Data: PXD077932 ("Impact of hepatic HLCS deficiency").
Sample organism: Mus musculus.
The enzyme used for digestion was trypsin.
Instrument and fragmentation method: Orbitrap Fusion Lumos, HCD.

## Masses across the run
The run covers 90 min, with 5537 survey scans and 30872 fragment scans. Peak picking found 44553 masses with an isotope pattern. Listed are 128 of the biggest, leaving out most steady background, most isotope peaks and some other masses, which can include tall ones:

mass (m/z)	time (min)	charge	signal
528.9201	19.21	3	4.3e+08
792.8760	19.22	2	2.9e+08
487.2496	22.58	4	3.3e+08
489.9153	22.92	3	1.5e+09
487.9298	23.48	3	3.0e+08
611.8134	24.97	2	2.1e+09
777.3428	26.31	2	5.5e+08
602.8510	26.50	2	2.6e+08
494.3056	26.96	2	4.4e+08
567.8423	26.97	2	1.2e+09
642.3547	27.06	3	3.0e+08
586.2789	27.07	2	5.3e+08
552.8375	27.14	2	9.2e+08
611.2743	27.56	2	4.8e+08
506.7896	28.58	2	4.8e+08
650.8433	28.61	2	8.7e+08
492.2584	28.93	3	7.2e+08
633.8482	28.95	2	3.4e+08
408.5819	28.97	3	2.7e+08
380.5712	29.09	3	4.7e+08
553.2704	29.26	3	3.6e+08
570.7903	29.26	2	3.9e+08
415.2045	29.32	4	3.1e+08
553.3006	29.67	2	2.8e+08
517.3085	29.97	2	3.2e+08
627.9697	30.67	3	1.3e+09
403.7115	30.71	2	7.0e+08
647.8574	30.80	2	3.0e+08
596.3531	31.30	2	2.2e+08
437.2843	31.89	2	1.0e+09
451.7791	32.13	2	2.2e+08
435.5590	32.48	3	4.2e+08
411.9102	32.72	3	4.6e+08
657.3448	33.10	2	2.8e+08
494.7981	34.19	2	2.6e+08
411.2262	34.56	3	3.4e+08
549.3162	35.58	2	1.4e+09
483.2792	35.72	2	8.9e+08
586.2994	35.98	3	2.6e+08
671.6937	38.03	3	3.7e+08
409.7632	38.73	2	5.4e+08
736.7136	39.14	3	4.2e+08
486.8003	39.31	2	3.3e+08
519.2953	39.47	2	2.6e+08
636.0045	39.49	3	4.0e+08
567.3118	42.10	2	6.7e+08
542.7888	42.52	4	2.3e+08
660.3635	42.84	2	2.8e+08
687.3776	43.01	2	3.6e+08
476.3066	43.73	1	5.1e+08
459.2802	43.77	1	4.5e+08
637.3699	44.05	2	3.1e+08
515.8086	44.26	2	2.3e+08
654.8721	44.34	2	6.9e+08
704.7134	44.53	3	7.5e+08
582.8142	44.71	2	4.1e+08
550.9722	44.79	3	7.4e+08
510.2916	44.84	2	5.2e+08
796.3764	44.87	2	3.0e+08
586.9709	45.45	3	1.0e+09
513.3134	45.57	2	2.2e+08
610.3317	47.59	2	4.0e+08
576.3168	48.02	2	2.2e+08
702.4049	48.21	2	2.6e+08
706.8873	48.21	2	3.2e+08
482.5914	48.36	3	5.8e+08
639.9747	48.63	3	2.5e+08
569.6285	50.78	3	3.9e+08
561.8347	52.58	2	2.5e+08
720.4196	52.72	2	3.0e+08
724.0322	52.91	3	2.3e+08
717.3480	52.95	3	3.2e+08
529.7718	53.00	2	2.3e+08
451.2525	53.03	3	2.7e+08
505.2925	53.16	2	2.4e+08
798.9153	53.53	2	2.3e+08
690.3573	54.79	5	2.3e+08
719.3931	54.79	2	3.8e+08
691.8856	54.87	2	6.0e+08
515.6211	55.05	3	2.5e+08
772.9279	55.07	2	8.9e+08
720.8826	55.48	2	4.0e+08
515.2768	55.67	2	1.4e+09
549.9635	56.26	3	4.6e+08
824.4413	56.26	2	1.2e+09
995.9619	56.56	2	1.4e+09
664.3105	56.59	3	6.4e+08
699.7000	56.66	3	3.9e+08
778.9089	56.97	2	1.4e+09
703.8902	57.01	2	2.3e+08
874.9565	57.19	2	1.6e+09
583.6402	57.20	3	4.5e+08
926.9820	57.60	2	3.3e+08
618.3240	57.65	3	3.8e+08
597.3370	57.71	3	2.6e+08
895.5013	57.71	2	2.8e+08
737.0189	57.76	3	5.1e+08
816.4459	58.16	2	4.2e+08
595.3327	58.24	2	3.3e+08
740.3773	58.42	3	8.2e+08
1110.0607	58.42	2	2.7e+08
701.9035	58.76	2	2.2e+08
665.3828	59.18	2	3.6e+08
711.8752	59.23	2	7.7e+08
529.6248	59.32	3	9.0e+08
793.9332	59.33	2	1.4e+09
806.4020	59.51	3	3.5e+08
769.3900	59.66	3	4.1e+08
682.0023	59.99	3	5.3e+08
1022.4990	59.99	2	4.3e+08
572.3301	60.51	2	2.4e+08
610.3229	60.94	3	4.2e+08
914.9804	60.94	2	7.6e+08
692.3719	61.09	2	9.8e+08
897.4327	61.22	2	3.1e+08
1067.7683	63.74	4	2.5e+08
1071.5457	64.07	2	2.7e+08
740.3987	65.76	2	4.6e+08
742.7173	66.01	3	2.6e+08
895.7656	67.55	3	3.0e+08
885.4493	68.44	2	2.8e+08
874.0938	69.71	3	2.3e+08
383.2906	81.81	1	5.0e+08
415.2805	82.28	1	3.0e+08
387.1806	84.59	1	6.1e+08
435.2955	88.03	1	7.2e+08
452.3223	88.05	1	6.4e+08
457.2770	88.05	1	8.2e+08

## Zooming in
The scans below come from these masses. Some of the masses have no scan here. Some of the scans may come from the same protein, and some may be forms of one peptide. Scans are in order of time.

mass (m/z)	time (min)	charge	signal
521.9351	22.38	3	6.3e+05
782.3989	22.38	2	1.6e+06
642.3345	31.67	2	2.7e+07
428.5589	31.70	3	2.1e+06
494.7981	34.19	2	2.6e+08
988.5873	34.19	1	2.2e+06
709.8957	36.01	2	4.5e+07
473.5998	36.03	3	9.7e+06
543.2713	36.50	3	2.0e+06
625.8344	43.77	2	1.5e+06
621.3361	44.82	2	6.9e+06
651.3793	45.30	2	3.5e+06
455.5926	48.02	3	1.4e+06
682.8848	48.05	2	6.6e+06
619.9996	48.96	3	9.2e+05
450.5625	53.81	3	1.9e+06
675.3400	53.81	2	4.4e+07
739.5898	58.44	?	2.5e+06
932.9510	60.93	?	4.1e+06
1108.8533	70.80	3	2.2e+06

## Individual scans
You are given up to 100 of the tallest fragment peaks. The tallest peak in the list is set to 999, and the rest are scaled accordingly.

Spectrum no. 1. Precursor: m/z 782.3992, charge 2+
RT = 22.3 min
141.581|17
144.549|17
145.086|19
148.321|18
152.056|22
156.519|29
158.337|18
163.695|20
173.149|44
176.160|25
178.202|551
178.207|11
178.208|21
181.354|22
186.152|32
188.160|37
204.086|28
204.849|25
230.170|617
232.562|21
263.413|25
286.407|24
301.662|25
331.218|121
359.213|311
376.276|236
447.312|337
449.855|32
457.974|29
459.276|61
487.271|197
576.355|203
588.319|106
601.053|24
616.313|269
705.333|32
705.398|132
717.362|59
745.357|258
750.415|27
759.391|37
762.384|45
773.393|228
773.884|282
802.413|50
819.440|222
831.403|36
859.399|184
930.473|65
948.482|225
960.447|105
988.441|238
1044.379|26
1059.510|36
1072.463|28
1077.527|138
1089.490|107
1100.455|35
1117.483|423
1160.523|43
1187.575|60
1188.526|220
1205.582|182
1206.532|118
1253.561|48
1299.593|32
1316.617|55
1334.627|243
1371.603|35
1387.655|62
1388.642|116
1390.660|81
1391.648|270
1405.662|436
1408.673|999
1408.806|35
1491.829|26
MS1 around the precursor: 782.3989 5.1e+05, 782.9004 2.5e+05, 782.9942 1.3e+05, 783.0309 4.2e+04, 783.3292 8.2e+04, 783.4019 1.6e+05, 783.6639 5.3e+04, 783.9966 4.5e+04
Plausible peptides:
- [TMT6plex]-EQEENEEAK[TMT6plex] (99%)
Protein: Gamma-synuclein (Sncg, Q9Z0F7)
Fragment ions: 376.276: y(1), 447.312: y(2), 576.355: y(3), 705.398: y(4), 819.440: y(5), 948.482: y(6), 1077.527: y(7), 1205.582: y(8), 359.213: b(1), 487.271: b(2), 616.313: b(3), 745.357: b(4), 859.399: b(5), 988.441: b(6), 1117.483: b(7), 1188.526: b(8), 802.413: y(5)-NH3, 930.473: y(6)-H2O, 1059.510: y(7)-H2O, 1187.575: y(8)-H2O, 1100.455: b(7)-NH3, 331.218: a(1), 459.276: a(2), 588.319: a(3), 717.362: a(4), 831.403: a(5), 960.447: a(6), 1089.490: a(7), 1160.523: a(8), 773.393: prec-H2O++, 773.884: prec-NH3++, 230.170: cleaved tag

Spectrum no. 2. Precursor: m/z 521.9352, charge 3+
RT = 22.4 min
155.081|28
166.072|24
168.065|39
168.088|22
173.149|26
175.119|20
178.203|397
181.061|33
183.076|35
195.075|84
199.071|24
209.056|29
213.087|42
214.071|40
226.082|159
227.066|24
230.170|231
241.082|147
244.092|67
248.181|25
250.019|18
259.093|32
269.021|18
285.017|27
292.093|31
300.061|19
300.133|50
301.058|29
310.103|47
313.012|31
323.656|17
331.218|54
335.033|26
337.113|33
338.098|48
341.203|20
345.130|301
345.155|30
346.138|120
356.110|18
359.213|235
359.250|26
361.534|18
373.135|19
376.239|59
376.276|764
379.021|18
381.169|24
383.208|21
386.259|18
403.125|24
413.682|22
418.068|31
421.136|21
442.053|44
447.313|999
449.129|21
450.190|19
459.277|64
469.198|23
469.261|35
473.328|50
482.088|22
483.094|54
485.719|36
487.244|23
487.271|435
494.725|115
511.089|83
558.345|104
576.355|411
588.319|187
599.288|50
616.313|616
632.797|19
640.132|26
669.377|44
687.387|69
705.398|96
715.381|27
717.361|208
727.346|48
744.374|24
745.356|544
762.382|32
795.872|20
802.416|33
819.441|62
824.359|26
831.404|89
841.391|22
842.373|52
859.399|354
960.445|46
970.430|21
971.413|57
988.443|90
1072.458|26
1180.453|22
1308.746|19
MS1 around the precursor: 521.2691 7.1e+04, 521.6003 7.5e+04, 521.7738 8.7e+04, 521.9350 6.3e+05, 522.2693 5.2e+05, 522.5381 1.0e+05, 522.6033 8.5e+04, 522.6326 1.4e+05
The same neutral mass as scan 1, at another charge and at about the same time. Recurring here: that scan's b(4), b(5), b(6), y(1), y(2), y(3), y(4) and y(5).
Plausible peptides:
- [TMT6plex]-EQEENEEAK[TMT6plex] (99%)
Protein: Gamma-synuclein (Sncg, Q9Z0F7)
Fragment ions: 376.276: y(1), 447.313: y(2), 576.355: y(3), 705.398: y(4), 819.441: y(5), 359.213: b(1), 487.271: b(2), 616.313: b(3), 745.356: b(4), 859.399: b(5), 988.443: b(6), 359.250: y(1)-NH3, 558.345: y(3)-H2O, 687.387: y(4)-H2O, 802.416: y(5)-NH3, 469.261: b(2)-H2O, 599.288: b(3)-NH3, 727.346: b(4)-H2O, 841.391: b(5)-H2O, 842.373: b(5)-NH3, 970.430: b(6)-H2O, 971.413: b(6)-NH3, 331.218: a(1), 459.277: a(2), 588.319: a(3), 717.361: a(4), 831.404: a(5), 960.445: a(6), 226.082: internal EN-H2O, 241.082: internal EE-H2O, 244.092: internal EN, 259.093: internal EE, 373.135: internal EEN, 230.170: cleaved tag

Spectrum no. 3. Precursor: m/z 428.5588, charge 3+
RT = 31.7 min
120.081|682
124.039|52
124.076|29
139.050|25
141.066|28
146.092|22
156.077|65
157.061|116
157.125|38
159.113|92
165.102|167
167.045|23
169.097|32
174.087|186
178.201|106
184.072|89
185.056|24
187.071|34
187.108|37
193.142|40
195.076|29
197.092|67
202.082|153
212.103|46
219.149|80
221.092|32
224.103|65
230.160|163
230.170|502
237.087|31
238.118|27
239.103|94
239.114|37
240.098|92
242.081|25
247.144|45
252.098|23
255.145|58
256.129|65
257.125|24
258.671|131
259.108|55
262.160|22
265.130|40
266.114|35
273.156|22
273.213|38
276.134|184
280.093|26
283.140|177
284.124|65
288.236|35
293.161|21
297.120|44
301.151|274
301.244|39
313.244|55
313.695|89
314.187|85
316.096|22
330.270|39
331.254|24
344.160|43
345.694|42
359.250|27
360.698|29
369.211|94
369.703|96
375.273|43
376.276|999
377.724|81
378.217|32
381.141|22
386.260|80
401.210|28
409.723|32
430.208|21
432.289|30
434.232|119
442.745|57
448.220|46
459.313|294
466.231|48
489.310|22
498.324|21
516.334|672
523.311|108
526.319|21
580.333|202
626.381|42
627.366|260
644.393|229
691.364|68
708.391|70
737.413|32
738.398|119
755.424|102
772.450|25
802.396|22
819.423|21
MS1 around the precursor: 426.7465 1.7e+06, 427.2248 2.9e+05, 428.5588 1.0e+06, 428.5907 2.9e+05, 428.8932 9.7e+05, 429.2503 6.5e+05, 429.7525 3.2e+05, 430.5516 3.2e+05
Plausible peptides:
- NSVFQQGM[Oxidation]K[TMT6plex] (99%)
Protein: Sodium/potassium-transporting ATPase subunit alpha-1 (Atp1a1, Q8VDN2) (or a close relative)
Fragment ions: 376.276: y(1), 523.311: y(2), 262.160: y(2)++, 580.333: y(3), 708.391: y(4), 202.082: b(2), 301.151: b(3), 448.220: b(4), 359.250: y(1)-NH3, 459.313: y(2)-CH4SO, 230.160: y(2)-CH4SO++, 516.334: y(3)-CH4SO, 644.393: y(4)-CH4SO, 691.364: y(4)-NH3, 772.450: y(5)-CH4SO, 819.423: y(5)-NH3, 184.072: b(2)-H2O, 185.056: b(2)-NH3, 283.140: b(3)-H2O, 284.124: b(3)-NH3, 430.208: b(4)-H2O, 174.087: a(2), 273.156: a(3), 120.081: immonium F, 230.170: cleaved tag

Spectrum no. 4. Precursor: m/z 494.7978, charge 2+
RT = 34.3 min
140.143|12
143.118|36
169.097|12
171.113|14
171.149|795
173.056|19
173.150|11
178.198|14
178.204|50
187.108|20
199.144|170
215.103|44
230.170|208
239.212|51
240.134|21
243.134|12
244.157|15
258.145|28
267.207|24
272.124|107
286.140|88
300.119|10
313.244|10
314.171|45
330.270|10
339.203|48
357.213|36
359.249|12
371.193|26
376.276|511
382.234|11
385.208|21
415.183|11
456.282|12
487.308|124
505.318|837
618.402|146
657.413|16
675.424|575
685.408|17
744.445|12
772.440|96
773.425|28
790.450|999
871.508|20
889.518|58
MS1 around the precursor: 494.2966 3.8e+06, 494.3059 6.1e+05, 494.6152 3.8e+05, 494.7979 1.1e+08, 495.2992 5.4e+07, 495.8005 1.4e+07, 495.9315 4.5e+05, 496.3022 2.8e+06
Plausible peptides:
- VVDGLEK[TMT6plex] (99%)
Protein: Catechol O-methyltransferase (Comt, O88587)
Fragment ions: 376.276: y(1), 505.318: y(2), 618.402: y(3), 675.424: y(4), 790.450: y(5), 889.518: y(6), 199.144: b(2), 314.171: b(3), 371.193: b(4), 359.249: y(1)-NH3, 487.308: y(2)-H2O, 657.413: y(4)-H2O, 772.440: y(5)-H2O, 773.425: y(5)-NH3, 871.508: y(6)-H2O, 171.149: a(2), 143.118: internal GL-CO, 171.113: internal GL, 173.056: internal DG, 187.108: internal VD-CO, 215.103: internal VD, 243.134: internal LE, 272.124: internal VDG, 286.140: internal DGL, 385.208: internal VDGL, 415.183: internal DGLE, 230.170: cleaved tag

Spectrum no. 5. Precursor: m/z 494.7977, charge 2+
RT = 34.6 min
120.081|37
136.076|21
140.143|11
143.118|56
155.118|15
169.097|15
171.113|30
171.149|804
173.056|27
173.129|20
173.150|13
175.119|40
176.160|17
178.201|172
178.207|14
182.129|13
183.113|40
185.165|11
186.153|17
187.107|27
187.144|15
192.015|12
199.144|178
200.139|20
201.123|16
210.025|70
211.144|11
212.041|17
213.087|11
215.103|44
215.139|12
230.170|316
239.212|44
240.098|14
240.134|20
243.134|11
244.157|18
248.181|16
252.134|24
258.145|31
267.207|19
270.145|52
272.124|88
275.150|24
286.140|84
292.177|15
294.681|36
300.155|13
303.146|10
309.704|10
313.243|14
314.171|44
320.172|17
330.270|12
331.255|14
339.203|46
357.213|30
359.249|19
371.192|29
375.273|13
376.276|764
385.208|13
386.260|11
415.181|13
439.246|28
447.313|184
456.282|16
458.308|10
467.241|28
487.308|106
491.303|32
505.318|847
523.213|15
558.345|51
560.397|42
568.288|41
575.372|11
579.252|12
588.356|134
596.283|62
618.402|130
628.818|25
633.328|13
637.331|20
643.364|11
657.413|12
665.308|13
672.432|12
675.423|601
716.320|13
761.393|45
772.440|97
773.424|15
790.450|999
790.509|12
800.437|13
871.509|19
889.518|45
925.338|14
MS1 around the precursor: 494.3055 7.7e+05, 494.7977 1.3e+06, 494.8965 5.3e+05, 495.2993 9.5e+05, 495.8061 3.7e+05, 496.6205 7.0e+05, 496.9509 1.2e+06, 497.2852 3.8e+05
The same precursor as scan 4 and at about the same time. Shared peaks include that scan's b(3), b(4), y(1), y(2), y(3), y(4), y(5) and y(6).
Plausible peptides:
- VVDGLEK[TMT6plex] (99%)
Protein: Catechol O-methyltransferase (Comt, O88587)
Fragment ions: 376.276: y(1), 505.318: y(2), 618.402: y(3), 675.423: y(4), 790.450: y(5), 889.518: y(6), 199.144: b(2), 314.171: b(3), 371.192: b(4), 359.249: y(1)-NH3, 487.308: y(2)-H2O, 657.413: y(4)-H2O, 772.440: y(5)-H2O, 773.424: y(5)-NH3, 871.509: y(6)-H2O, 171.149: a(2), 143.118: internal GL-CO, 171.113: internal GL, 173.056: internal DG, 187.107: internal VD-CO, 215.103: internal VD, 215.139: internal LE-CO, 243.134: internal LE, 272.124: internal VDG, 286.140: internal DGL, 300.155: internal GLE, 385.208: internal VDGL, 415.181: internal DGLE, 230.170: cleaved tag

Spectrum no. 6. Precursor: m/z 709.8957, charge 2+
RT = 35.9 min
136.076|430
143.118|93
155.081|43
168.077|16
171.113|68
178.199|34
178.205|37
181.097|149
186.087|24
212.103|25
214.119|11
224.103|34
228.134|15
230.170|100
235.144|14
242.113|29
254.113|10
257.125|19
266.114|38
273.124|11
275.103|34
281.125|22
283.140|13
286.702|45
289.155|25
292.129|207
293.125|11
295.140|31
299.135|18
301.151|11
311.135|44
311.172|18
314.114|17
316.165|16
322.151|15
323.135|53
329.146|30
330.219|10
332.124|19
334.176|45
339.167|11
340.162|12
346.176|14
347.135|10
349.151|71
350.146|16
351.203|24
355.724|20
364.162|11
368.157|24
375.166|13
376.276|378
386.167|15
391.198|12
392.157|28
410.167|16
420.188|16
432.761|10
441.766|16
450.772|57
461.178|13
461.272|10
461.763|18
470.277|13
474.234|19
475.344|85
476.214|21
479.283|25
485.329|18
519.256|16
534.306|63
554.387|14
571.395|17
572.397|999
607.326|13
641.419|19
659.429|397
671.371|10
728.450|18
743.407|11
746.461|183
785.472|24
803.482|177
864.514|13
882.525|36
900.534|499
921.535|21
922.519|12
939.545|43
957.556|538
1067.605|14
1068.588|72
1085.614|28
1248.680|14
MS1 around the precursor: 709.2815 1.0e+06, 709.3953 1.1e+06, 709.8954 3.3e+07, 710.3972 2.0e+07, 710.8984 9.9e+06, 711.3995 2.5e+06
Plausible peptides:
- AVYQGPGSSPVK[TMT6plex] (99%)
Protein: Catechol O-methyltransferase (Comt, O88587)
Fragment ions: 376.276: y(1), 475.344: y(2), 572.397: y(3), 659.429: y(4), 746.461: y(5), 803.482: y(6), 900.534: y(7), 450.772: y(7)++, 957.556: y(8), 479.283: y(8)++, 1085.614: y(9), 1248.680: y(10), 171.113: b(2), 334.176: b(3), 519.256: b(5), 554.387: y(3)-H2O, 641.419: y(4)-H2O, 728.450: y(5)-H2O, 785.472: y(6)-H2O, 882.525: y(7)-H2O, 441.766: y(7)-H2O++, 939.545: y(8)-H2O, 470.277: y(8)-H2O++, 1067.605: y(9)-H2O, 1068.588: y(9)-NH3, 534.306: y(9)-H2O++, 316.165: b(3)-H2O, 143.118: a(2), 155.081: internal GP, 186.087: internal QG, 212.103: internal GPG, 224.103: internal PGS-H2O, 242.113: internal PGS, 283.140: internal QGP, 292.129: internal YQ, 299.135: internal GPGS, 329.146: internal PGSS, 340.162: internal QGPG, 349.151: internal YQG, 391.198: internal VYQ, 136.076: immonium Y, 230.170: cleaved tag

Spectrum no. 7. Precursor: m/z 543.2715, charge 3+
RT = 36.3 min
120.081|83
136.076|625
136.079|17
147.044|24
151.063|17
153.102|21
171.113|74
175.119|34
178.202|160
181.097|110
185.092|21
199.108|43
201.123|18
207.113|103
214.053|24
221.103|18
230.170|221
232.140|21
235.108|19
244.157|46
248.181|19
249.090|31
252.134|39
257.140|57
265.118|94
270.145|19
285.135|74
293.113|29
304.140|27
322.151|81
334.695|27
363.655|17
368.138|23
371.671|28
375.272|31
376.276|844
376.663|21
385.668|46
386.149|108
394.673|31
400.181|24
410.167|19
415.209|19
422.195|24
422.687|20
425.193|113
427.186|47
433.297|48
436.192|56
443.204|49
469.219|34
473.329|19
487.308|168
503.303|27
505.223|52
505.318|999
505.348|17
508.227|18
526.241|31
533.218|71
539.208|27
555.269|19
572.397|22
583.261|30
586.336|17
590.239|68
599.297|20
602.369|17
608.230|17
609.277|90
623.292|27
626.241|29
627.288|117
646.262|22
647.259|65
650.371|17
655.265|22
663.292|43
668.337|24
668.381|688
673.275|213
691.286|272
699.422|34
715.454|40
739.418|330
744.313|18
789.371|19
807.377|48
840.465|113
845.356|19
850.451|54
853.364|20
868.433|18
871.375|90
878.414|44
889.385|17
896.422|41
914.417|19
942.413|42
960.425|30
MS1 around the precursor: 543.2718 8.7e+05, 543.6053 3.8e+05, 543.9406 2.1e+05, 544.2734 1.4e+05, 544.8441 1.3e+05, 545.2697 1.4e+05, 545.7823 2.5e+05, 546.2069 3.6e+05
Plausible peptides:
- TM[Oxidation]HFGTPTAYEK[TMT6plex] (98%)
Protein: Xaa-Pro aminopeptidase 1 (Xpnpep1, Q6P1B1)
Fragment ions: 376.276: y(1), 505.318: y(2), 668.381: y(3), 334.695: y(3)++, 739.418: y(4), 840.465: y(5), 249.090: b(2), 386.149: b(3), 533.218: b(4), 590.239: b(5), 691.286: b(6), 394.673: b(7)++, 889.385: b(8), 960.425: b(9), 487.308: y(2)-H2O, 244.157: y(2)-H2O++, 650.371: y(3)-H2O, 185.092: b(2)-CH4SO, 322.151: b(3)-CH4SO, 368.138: b(3)-H2O, 469.219: b(4)-CH4SO, 526.241: b(5)-CH4SO, 627.288: b(6)-CH4SO, 673.275: b(6)-H2O, 385.668: b(7)-H2O++, 871.375: b(8)-H2O, 436.192: b(8)-H2O++, 896.422: b(9)-CH4SO, 942.413: b(9)-H2O, 505.223: a(4), 663.292: a(6), 171.113: internal TP-CO, 181.097: internal TP-H2O, 199.108: internal TP, 207.113: internal AY-CO, 235.108: internal AY, 252.134: internal PTA-H2O, 257.140: internal HF-CO, 265.118: internal YE-CO, 270.145: internal PTA, 285.135: internal HF, 293.113: internal YE, 443.204: internal HFGT, 120.081: immonium F, 136.076: immonium Y, 230.170: cleaved tag

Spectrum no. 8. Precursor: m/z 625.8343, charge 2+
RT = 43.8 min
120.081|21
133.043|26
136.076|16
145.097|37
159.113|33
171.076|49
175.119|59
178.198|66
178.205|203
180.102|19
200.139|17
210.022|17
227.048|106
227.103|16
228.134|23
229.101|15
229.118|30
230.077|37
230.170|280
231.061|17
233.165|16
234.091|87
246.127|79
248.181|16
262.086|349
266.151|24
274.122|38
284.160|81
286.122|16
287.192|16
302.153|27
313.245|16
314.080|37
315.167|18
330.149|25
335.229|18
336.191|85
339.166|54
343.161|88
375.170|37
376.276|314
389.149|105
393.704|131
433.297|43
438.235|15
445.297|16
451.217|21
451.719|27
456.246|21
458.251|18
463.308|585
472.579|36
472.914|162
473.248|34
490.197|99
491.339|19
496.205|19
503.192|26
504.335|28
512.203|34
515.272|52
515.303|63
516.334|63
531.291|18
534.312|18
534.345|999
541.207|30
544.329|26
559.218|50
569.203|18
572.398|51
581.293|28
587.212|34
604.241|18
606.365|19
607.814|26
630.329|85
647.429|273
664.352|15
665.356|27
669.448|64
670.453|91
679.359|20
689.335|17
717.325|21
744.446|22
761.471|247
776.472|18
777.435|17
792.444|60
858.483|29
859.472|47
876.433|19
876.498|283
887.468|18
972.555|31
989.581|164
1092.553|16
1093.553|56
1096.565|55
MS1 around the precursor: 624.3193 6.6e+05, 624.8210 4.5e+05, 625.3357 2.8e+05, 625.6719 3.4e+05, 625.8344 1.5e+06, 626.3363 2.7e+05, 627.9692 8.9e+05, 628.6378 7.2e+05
Plausible peptides:
- TC[Carbamidomethyl]LDNLASK[TMT6plex] (99%)
Protein: Ras GTPase-activating-like protein IQGAP1 (Iqgap1, Q9JKF1)
Fragment ions: 376.276: y(1), 463.308: y(2), 534.345: y(3), 647.429: y(4), 761.471: y(5), 876.498: y(6), 989.581: y(7), 262.086: b(2), 375.170: b(3), 490.197: b(4), 604.241: b(5), 717.325: b(6), 445.297: y(2)-H2O, 516.334: y(3)-H2O, 744.446: y(5)-NH3, 858.483: y(6)-H2O, 859.472: y(6)-NH3, 972.555: y(7)-NH3, 587.212: b(5)-NH3, 234.091: a(2), 200.139: internal NL-CO, 228.134: internal NL, 229.118: internal LD, 230.077: internal DN, 246.127: internal C[Carbamidomethyl]L-CO, 274.122: internal C[Carbamidomethyl]L, 343.161: internal LDN, 389.149: internal C[Carbamidomethyl]LD, 456.246: internal LDNL, 503.192: internal C[Carbamidomethyl]LDN, 133.043: immonium C(cam), 230.170: cleaved tag

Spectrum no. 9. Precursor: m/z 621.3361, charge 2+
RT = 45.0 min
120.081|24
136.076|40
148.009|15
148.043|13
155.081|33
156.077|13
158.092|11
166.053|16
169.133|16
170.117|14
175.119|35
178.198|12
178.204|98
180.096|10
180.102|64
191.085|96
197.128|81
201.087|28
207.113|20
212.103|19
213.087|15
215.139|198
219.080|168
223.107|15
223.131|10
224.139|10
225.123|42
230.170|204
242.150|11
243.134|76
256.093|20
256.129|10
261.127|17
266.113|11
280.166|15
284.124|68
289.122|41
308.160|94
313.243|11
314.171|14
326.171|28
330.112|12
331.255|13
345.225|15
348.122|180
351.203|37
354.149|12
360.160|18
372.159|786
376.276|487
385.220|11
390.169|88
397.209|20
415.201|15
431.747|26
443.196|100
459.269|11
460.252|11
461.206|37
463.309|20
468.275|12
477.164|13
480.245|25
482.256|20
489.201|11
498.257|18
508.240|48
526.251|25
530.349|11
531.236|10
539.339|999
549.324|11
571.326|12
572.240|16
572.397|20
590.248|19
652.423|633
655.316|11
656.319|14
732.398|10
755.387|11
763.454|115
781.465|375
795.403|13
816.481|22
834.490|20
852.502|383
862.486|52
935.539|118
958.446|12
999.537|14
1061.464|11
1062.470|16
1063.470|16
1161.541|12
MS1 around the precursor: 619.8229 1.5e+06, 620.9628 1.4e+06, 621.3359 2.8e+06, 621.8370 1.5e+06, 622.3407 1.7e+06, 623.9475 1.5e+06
Plausible peptides:
- EIM[Oxidation]AEIYK[TMT6plex] (99%)
Protein: Cathepsin B (Ctsb, P10605)
Fragment ions: 376.276: y(1), 539.339: y(2), 652.423: y(3), 781.465: y(4), 852.502: y(5), 999.537: y(6), 243.134: b(2), 390.169: b(3), 461.206: b(4), 590.248: b(5), 763.454: y(4)-H2O, 834.490: y(5)-H2O, 935.539: y(6)-CH4SO, 225.123: b(2)-H2O, 326.171: b(3)-CH4SO, 372.159: b(3)-H2O, 397.209: b(4)-CH4SO, 443.196: b(4)-H2O, 526.251: b(5)-CH4SO, 572.240: b(5)-H2O, 215.139: a(2), 191.085: internal M[Oxidation]A-CO, 201.087: internal AE, 219.080: internal M[Oxidation]A, 261.127: internal IM[Oxidation], 314.171: internal AEI, 330.112: internal M[Oxidation]AE-H2O, 348.122: internal M[Oxidation]AE, 136.076: immonium Y, 230.170: cleaved tag

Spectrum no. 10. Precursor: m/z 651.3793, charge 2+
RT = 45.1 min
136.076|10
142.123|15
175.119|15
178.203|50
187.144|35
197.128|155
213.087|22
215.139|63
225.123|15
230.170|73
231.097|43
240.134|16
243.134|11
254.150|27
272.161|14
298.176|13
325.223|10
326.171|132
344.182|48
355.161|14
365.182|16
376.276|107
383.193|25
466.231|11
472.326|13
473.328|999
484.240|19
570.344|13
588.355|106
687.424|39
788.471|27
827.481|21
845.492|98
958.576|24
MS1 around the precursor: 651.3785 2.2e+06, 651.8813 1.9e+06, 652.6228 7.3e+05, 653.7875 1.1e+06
Plausible peptides:
- LTELGTVDPK[TMT6plex] (99%)
Protein: Ras GTPase-activating-like protein IQGAP1 (Iqgap1, Q9JKF1)
Fragment ions: 376.276: y(1), 473.328: y(2), 588.355: y(3), 687.424: y(4), 788.471: y(5), 845.492: y(6), 958.576: y(7), 215.139: b(2), 344.182: b(3), 570.344: y(3)-H2O, 827.481: y(6)-H2O, 197.128: b(2)-H2O, 326.171: b(3)-H2O, 187.144: a(2), 213.087: internal DP, 225.123: internal EL-H2O, 231.097: internal TE, 243.134: internal EL, 254.150: internal LGT-H2O, 272.161: internal LGT, 230.170: cleaved tag

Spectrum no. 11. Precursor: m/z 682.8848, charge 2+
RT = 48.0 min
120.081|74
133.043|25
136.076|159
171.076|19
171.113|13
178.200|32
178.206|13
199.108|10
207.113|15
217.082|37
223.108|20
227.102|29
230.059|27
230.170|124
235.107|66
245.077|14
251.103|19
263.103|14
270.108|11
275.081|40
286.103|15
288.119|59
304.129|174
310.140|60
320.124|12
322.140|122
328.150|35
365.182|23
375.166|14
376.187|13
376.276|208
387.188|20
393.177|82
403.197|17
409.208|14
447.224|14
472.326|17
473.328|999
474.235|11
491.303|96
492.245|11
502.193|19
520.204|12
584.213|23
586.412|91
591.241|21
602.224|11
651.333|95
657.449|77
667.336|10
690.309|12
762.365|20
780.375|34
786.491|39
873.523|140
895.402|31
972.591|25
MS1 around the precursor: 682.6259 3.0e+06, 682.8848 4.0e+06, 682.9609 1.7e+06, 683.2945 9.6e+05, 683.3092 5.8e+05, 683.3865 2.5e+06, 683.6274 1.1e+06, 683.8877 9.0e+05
Plausible peptides:
- ASYAVSEAIPK[TMT6plex] (98%)
Protein: Xaa-Pro aminopeptidase 1 (Xpnpep1, Q6P1B1)
Fragment ions: 376.276: y(1), 473.328: y(2), 586.412: y(3), 657.449: y(4), 786.491: y(5), 873.523: y(6), 972.591: y(7), 322.140: b(3), 393.177: b(4), 492.245: b(5), 304.129: b(3)-H2O, 375.166: b(4)-H2O, 474.235: b(5)-H2O, 690.309: b(7)-H2O, 365.182: a(4), 171.113: internal AV, 207.113: internal YA-CO, 217.082: internal SE, 223.108: internal SY-CO, 235.107: internal YA, 251.103: internal SY, 270.108: internal SEA-H2O, 288.119: internal SEA, 387.188: internal AVSE, 136.076: immonium Y, 230.170: cleaved tag

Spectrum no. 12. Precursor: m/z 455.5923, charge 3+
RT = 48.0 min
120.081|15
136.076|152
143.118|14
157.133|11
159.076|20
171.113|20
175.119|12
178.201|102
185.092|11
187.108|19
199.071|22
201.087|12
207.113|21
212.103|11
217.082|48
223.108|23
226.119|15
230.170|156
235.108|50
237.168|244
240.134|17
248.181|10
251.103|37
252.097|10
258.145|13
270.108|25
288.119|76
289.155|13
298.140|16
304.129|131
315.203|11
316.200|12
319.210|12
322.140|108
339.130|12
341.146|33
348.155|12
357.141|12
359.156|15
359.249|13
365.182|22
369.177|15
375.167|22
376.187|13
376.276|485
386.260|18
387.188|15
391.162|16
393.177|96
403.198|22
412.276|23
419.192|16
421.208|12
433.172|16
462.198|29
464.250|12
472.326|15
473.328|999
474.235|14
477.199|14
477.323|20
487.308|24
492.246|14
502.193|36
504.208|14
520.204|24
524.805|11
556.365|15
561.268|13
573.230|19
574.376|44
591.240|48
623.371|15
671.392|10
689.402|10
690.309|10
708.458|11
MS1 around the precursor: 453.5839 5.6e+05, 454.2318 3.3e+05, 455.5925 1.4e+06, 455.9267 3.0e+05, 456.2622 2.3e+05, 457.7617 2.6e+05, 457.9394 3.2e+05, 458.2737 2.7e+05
Same neutral mass as scan 11, in a different charge state and at about the same time. The peaks in common include scan 11's b(3), b(4), b(5), y(1) and y(2).
Plausible peptides:
- ASYAVSEAIPK[TMT6plex] (99%)
Protein: Xaa-Pro aminopeptidase 1 (Xpnpep1, Q6P1B1)
Fragment ions: 376.276: y(1), 473.328: y(2), 237.168: y(2)++, 159.076: b(2), 322.140: b(3), 393.177: b(4), 492.246: b(5), 359.249: y(1)-NH3, 304.129: b(3)-H2O, 375.167: b(4)-H2O, 474.235: b(5)-H2O, 561.268: b(6)-H2O, 690.309: b(7)-H2O, 365.182: a(4), 464.250: a(5), 143.118: internal AV-CO, 171.113: internal AV, 187.108: internal VS, 199.071: internal SE-H2O, 201.087: internal EA, 207.113: internal YA-CO, 217.082: internal SE, 223.108: internal SY-CO, 235.108: internal YA, 240.134: internal AVS-H2O, 251.103: internal SY, 258.145: internal AVS, 270.108: internal SEA-H2O, 288.119: internal SEA, 387.188: internal AVSE, 421.208: internal SYAV, 136.076: immonium Y, 230.170: cleaved tag

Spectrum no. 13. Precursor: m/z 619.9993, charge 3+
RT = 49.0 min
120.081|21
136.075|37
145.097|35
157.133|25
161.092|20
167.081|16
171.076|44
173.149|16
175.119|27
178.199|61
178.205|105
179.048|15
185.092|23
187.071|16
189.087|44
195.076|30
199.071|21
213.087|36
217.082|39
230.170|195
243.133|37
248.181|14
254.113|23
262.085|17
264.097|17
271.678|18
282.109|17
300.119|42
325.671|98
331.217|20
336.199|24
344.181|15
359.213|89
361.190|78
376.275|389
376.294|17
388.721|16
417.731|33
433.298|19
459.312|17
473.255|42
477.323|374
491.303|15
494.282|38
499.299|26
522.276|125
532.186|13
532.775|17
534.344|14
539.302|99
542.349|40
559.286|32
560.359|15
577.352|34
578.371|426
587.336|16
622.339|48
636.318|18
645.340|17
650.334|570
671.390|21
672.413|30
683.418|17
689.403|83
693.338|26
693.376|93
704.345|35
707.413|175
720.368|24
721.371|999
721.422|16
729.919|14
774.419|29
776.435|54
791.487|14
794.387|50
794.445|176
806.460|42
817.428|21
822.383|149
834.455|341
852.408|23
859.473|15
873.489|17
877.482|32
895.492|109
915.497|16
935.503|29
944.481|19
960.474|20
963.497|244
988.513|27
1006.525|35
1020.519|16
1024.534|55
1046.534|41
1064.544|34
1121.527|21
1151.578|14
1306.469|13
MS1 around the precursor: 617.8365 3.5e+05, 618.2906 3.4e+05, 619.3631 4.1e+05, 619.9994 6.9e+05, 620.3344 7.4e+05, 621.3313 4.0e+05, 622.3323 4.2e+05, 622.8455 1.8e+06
Plausible peptides:
- [TMT6plex]-EYQALETSETTK[TMT6plex] (99%)
Protein: Asnsd1 upstream reading frame (Asdurf, A0A494BB10)
Fragment ions: 376.275: y(1), 477.323: y(2), 578.371: y(3), 707.413: y(4), 794.445: y(5), 895.492: y(6), 1024.534: y(7), 359.213: b(1), 522.276: b(2), 650.334: b(3), 721.371: b(4), 834.455: b(5), 963.497: b(6), 1064.544: b(7), 1151.578: b(8), 459.312: y(2)-H2O, 560.359: y(3)-H2O, 689.403: y(4)-H2O, 776.435: y(5)-H2O, 388.721: y(5)-H2O++, 877.482: y(6)-H2O, 1006.525: y(7)-H2O, 704.345: b(4)-NH3, 817.428: b(5)-NH3, 1046.534: b(7)-H2O, 331.217: a(1), 494.282: a(2), 622.339: a(3), 693.376: a(4), 806.460: a(5), 935.503: a(6), 161.092: internal TS-CO, 171.076: internal TS-H2O, 189.087: internal TS, 199.071: internal SE-H2O, 217.082: internal SE, 243.133: internal LE, 344.181: internal LET, 136.075: immonium Y, 230.170: cleaved tag

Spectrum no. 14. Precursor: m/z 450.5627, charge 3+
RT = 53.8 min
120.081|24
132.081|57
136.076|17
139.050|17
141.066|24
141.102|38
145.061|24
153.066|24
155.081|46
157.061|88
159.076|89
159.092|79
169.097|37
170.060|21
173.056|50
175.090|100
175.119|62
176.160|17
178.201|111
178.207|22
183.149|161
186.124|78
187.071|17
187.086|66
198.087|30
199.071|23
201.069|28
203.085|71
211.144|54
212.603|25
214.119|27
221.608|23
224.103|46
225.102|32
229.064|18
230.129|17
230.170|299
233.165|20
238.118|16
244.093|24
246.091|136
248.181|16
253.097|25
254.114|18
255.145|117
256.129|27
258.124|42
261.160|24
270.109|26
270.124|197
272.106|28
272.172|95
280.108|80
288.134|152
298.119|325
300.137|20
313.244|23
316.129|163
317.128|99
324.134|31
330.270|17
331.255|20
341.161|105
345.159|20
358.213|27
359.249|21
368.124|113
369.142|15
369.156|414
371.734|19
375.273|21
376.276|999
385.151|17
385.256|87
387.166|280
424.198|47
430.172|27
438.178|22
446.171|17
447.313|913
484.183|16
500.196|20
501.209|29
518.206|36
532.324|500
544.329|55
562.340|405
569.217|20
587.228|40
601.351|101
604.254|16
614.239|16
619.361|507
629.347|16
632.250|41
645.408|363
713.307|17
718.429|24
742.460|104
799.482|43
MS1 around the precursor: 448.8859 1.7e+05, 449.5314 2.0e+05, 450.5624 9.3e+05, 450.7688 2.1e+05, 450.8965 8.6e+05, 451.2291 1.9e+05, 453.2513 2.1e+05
Plausible peptides:
- EWAMNVGDAK[TMT6plex] (99%)
Protein: Catechol O-methyltransferase (Comt, O88587)
Fragment ions: 376.276: y(1), 447.313: y(2), 562.340: y(3), 619.361: y(4), 718.429: y(5), 316.129: b(2), 387.166: b(3), 518.206: b(4), 632.250: b(5), 359.249: y(1)-NH3, 544.329: y(3)-H2O, 601.351: y(4)-H2O, 298.119: b(2)-H2O, 369.156: b(3)-H2O, 500.196: b(4)-H2O, 614.239: b(5)-H2O, 713.307: b(6)-H2O, 288.134: a(2), 604.254: a(5), 145.061: internal GD-CO, 159.076: internal DA-CO, 173.056: internal GD, 175.090: internal AM-CO, 186.124: internal NV-CO, 187.071: internal DA, 203.085: internal AM, 214.119: internal NV, 230.129: internal WA-CO, 244.093: internal GDA, 246.091: internal MN, 258.124: internal WA, 317.128: internal AMN, 345.159: internal MNV, 159.092: immonium W, 230.170: cleaved tag

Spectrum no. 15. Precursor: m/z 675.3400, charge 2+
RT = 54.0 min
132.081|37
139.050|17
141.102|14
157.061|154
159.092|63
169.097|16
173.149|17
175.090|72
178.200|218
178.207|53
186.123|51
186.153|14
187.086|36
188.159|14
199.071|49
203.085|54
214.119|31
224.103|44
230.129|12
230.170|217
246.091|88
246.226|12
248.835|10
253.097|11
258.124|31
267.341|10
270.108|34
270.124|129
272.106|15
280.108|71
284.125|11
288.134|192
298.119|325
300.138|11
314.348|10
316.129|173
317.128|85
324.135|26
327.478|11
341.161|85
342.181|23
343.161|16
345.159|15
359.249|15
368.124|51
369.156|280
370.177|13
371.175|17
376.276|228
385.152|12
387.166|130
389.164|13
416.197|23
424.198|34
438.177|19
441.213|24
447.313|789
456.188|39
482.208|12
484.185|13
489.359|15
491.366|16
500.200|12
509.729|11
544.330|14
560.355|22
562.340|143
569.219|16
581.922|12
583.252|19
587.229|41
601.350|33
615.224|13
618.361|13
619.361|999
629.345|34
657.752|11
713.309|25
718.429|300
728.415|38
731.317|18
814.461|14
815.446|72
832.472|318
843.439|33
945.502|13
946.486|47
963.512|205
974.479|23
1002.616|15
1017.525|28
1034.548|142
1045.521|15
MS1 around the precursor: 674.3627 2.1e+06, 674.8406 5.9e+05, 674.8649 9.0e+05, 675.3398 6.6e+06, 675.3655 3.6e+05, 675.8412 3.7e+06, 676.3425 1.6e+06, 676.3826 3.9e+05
Same neutral mass as scan 14, in a different charge state and at about the same time. Recurring here: scan 14's b(2), b(3), y(1), y(2), y(3), y(4) and y(5).
Plausible peptides:
- EWAMNVGDAK[TMT6plex] (99%)
Protein: Catechol O-methyltransferase (Comt, O88587)
Fragment ions: 376.276: y(1), 447.313: y(2), 562.340: y(3), 619.361: y(4), 718.429: y(5), 832.472: y(6), 963.512: y(7), 1034.548: y(8), 316.129: b(2), 387.166: b(3), 731.317: b(6), 359.249: y(1)-NH3, 544.330: y(3)-H2O, 601.350: y(4)-H2O, 814.461: y(6)-H2O, 815.446: y(6)-NH3, 945.502: y(7)-H2O, 946.486: y(7)-NH3, 1017.525: y(8)-NH3, 298.119: b(2)-H2O, 369.156: b(3)-H2O, 500.200: b(4)-H2O, 615.224: b(5)-NH3, 713.309: b(6)-H2O, 288.134: a(2), 175.090: internal AM-CO, 186.123: internal NV-CO, 203.085: internal AM, 214.119: internal NV, 230.129: internal WA-CO, 246.091: internal MN, 258.124: internal WA, 317.128: internal AMN, 343.161: internal VGDA, 345.159: internal MNV, 389.164: internal WAM, 416.197: internal AMNV, 159.092: immonium W, 230.170: cleaved tag

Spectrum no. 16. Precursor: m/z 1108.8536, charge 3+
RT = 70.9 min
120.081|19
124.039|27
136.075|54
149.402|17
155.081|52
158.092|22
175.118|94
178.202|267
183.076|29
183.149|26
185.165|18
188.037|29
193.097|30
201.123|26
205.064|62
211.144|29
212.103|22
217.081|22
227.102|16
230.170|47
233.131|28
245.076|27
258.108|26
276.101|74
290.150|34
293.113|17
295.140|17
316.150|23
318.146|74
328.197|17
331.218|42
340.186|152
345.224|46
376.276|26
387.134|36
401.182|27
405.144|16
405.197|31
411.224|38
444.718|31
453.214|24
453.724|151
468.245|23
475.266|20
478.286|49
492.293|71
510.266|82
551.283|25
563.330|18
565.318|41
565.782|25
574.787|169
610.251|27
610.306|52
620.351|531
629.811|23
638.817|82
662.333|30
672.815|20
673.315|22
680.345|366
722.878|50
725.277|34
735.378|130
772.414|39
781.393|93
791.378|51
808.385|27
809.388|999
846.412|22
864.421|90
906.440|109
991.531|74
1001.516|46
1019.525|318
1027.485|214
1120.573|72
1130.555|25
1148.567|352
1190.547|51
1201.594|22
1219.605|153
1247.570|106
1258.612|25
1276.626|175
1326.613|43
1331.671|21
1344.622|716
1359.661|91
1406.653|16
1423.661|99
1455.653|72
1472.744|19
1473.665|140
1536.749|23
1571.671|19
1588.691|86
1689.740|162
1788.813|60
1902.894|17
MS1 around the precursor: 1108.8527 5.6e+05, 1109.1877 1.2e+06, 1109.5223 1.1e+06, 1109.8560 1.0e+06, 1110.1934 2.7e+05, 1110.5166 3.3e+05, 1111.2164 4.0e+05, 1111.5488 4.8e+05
Plausible peptides:
- [TMT6plex]-TFSDEPLEAGM[Oxidation]IVTDEPGYYEDGAFGIR (99%)
Protein: Xaa-Pro aminopeptidase 1 (Xpnpep1, Q6P1B1)
Fragment ions: 175.118: y(1), 345.224: y(3), 492.293: y(4), 563.330: y(5), 620.351: y(6), 735.378: y(7), 864.421: y(8), 1027.485: y(9), 1190.547: y(10), 1247.570: y(11), 1344.622: y(12), 672.815: y(12)++, 1473.665: y(13), 1588.691: y(14), 1689.740: y(15), 1788.813: y(16), 331.218: b(1), 478.286: b(2), 565.318: b(3), 680.345: b(4), 809.388: b(5), 906.440: b(6), 1019.525: b(7), 1148.567: b(8), 1219.605: b(9), 1276.626: b(10), 1423.661: b(11), 1536.749: b(12), 158.092: y(1)-NH3, 328.197: y(3)-NH3, 475.266: y(4)-NH3, 846.412: y(8)-H2O, 1326.613: y(12)-H2O, 1455.653: y(13)-H2O, 1571.671: y(14)-NH3, 662.333: b(4)-H2O, 791.378: b(5)-H2O, 1001.516: b(7)-H2O, 1130.555: b(8)-H2O, 1201.594: b(9)-H2O, 1258.612: b(10)-H2O, 1359.661: b(11)-CH4SO, 1472.744: b(12)-CH4SO, 781.393: a(5), 991.531: a(7), 1120.573: a(8), 155.081: internal PG, 183.149: internal PL-CO, 201.123: internal VT, 205.064: internal GM[Oxidation], 211.144: internal PL, 217.081: internal TD, 227.102: internal EP, 245.076: internal DE, 258.108: internal EAG, 276.101: internal AGM[Oxidation], 293.113: internal YE, 316.150: internal VTD, 318.146: internal GM[Oxidation]I, 340.186: internal EPL, 405.144: internal EAGM[Oxidation], 411.224: internal PLEA, 468.245: internal PLEAG, 610.251: internal PGYYE, 725.277: internal PGYYED, 120.081: immonium F, 136.075: immonium Y, 230.170: cleaved tag, 673.315: y(12)++ isotope

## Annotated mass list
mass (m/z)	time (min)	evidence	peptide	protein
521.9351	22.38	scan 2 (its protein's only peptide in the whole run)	[TMT6plex]-EQEENEEAK[TMT6plex]	Sncg (rests on one peptide)
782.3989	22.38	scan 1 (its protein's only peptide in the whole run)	[TMT6plex]-EQEENEEAK[TMT6plex]	Sncg (rests on one peptide)
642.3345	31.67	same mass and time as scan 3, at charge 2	NSVFQQGM[Oxidation]K[TMT6plex]	Atp1a1 (or a close relative)
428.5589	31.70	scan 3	NSVFQQGM[Oxidation]K[TMT6plex]	Atp1a1 (or a close relative)
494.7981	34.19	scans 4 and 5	VVDGLEK[TMT6plex]	Comt
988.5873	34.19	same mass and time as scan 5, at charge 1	VVDGLEK[TMT6plex]	Comt
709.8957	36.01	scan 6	AVYQGPGSSPVK[TMT6plex]	Comt
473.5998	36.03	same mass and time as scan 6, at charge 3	AVYQGPGSSPVK[TMT6plex]	Comt
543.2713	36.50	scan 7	TM[Oxidation]HFGTPTAYEK[TMT6plex]	Xpnpep1
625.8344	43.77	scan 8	TC[Carbamidomethyl]LDNLASK[TMT6plex]	Iqgap1
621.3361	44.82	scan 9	EIM[Oxidation]AEIYK[TMT6plex]	Ctsb
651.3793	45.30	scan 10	LTELGTVDPK[TMT6plex]	Iqgap1
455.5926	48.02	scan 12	ASYAVSEAIPK[TMT6plex]	Xpnpep1
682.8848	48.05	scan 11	ASYAVSEAIPK[TMT6plex]	Xpnpep1
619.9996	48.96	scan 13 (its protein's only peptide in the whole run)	[TMT6plex]-EYQALETSETTK[TMT6plex]	Asdurf (rests on one peptide)
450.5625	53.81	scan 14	EWAMNVGDAK[TMT6plex]	Comt
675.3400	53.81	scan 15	EWAMNVGDAK[TMT6plex]	Comt
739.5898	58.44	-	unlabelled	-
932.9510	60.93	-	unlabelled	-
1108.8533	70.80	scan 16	[TMT6plex]-TFSDEPLEAGM[Oxidation]IVTDEPGYYEDGAFGIR	Xpnpep1

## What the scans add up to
- Scans 4, 5, 6, 14 and 15: 3 peptides of Catechol O-methyltransferase (Comt, O88587). These scans cover residues 80-89 and 246-264 of its 265 residues.
- Scans 7, 11, 12 and 16: 3 peptides of Xaa-Pro aminopeptidase 1 (Xpnpep1, Q6P1B1). These scans cover residues 294-304, 430-441 and 508-535 of its 623 residues.
- Scans 8 and 10: 2 peptides of Ras GTPase-activating-like protein IQGAP1 (Iqgap1, Q9JKF1). These scans cover residues 1466-1475 and 1533-1541 of its 1657 residues.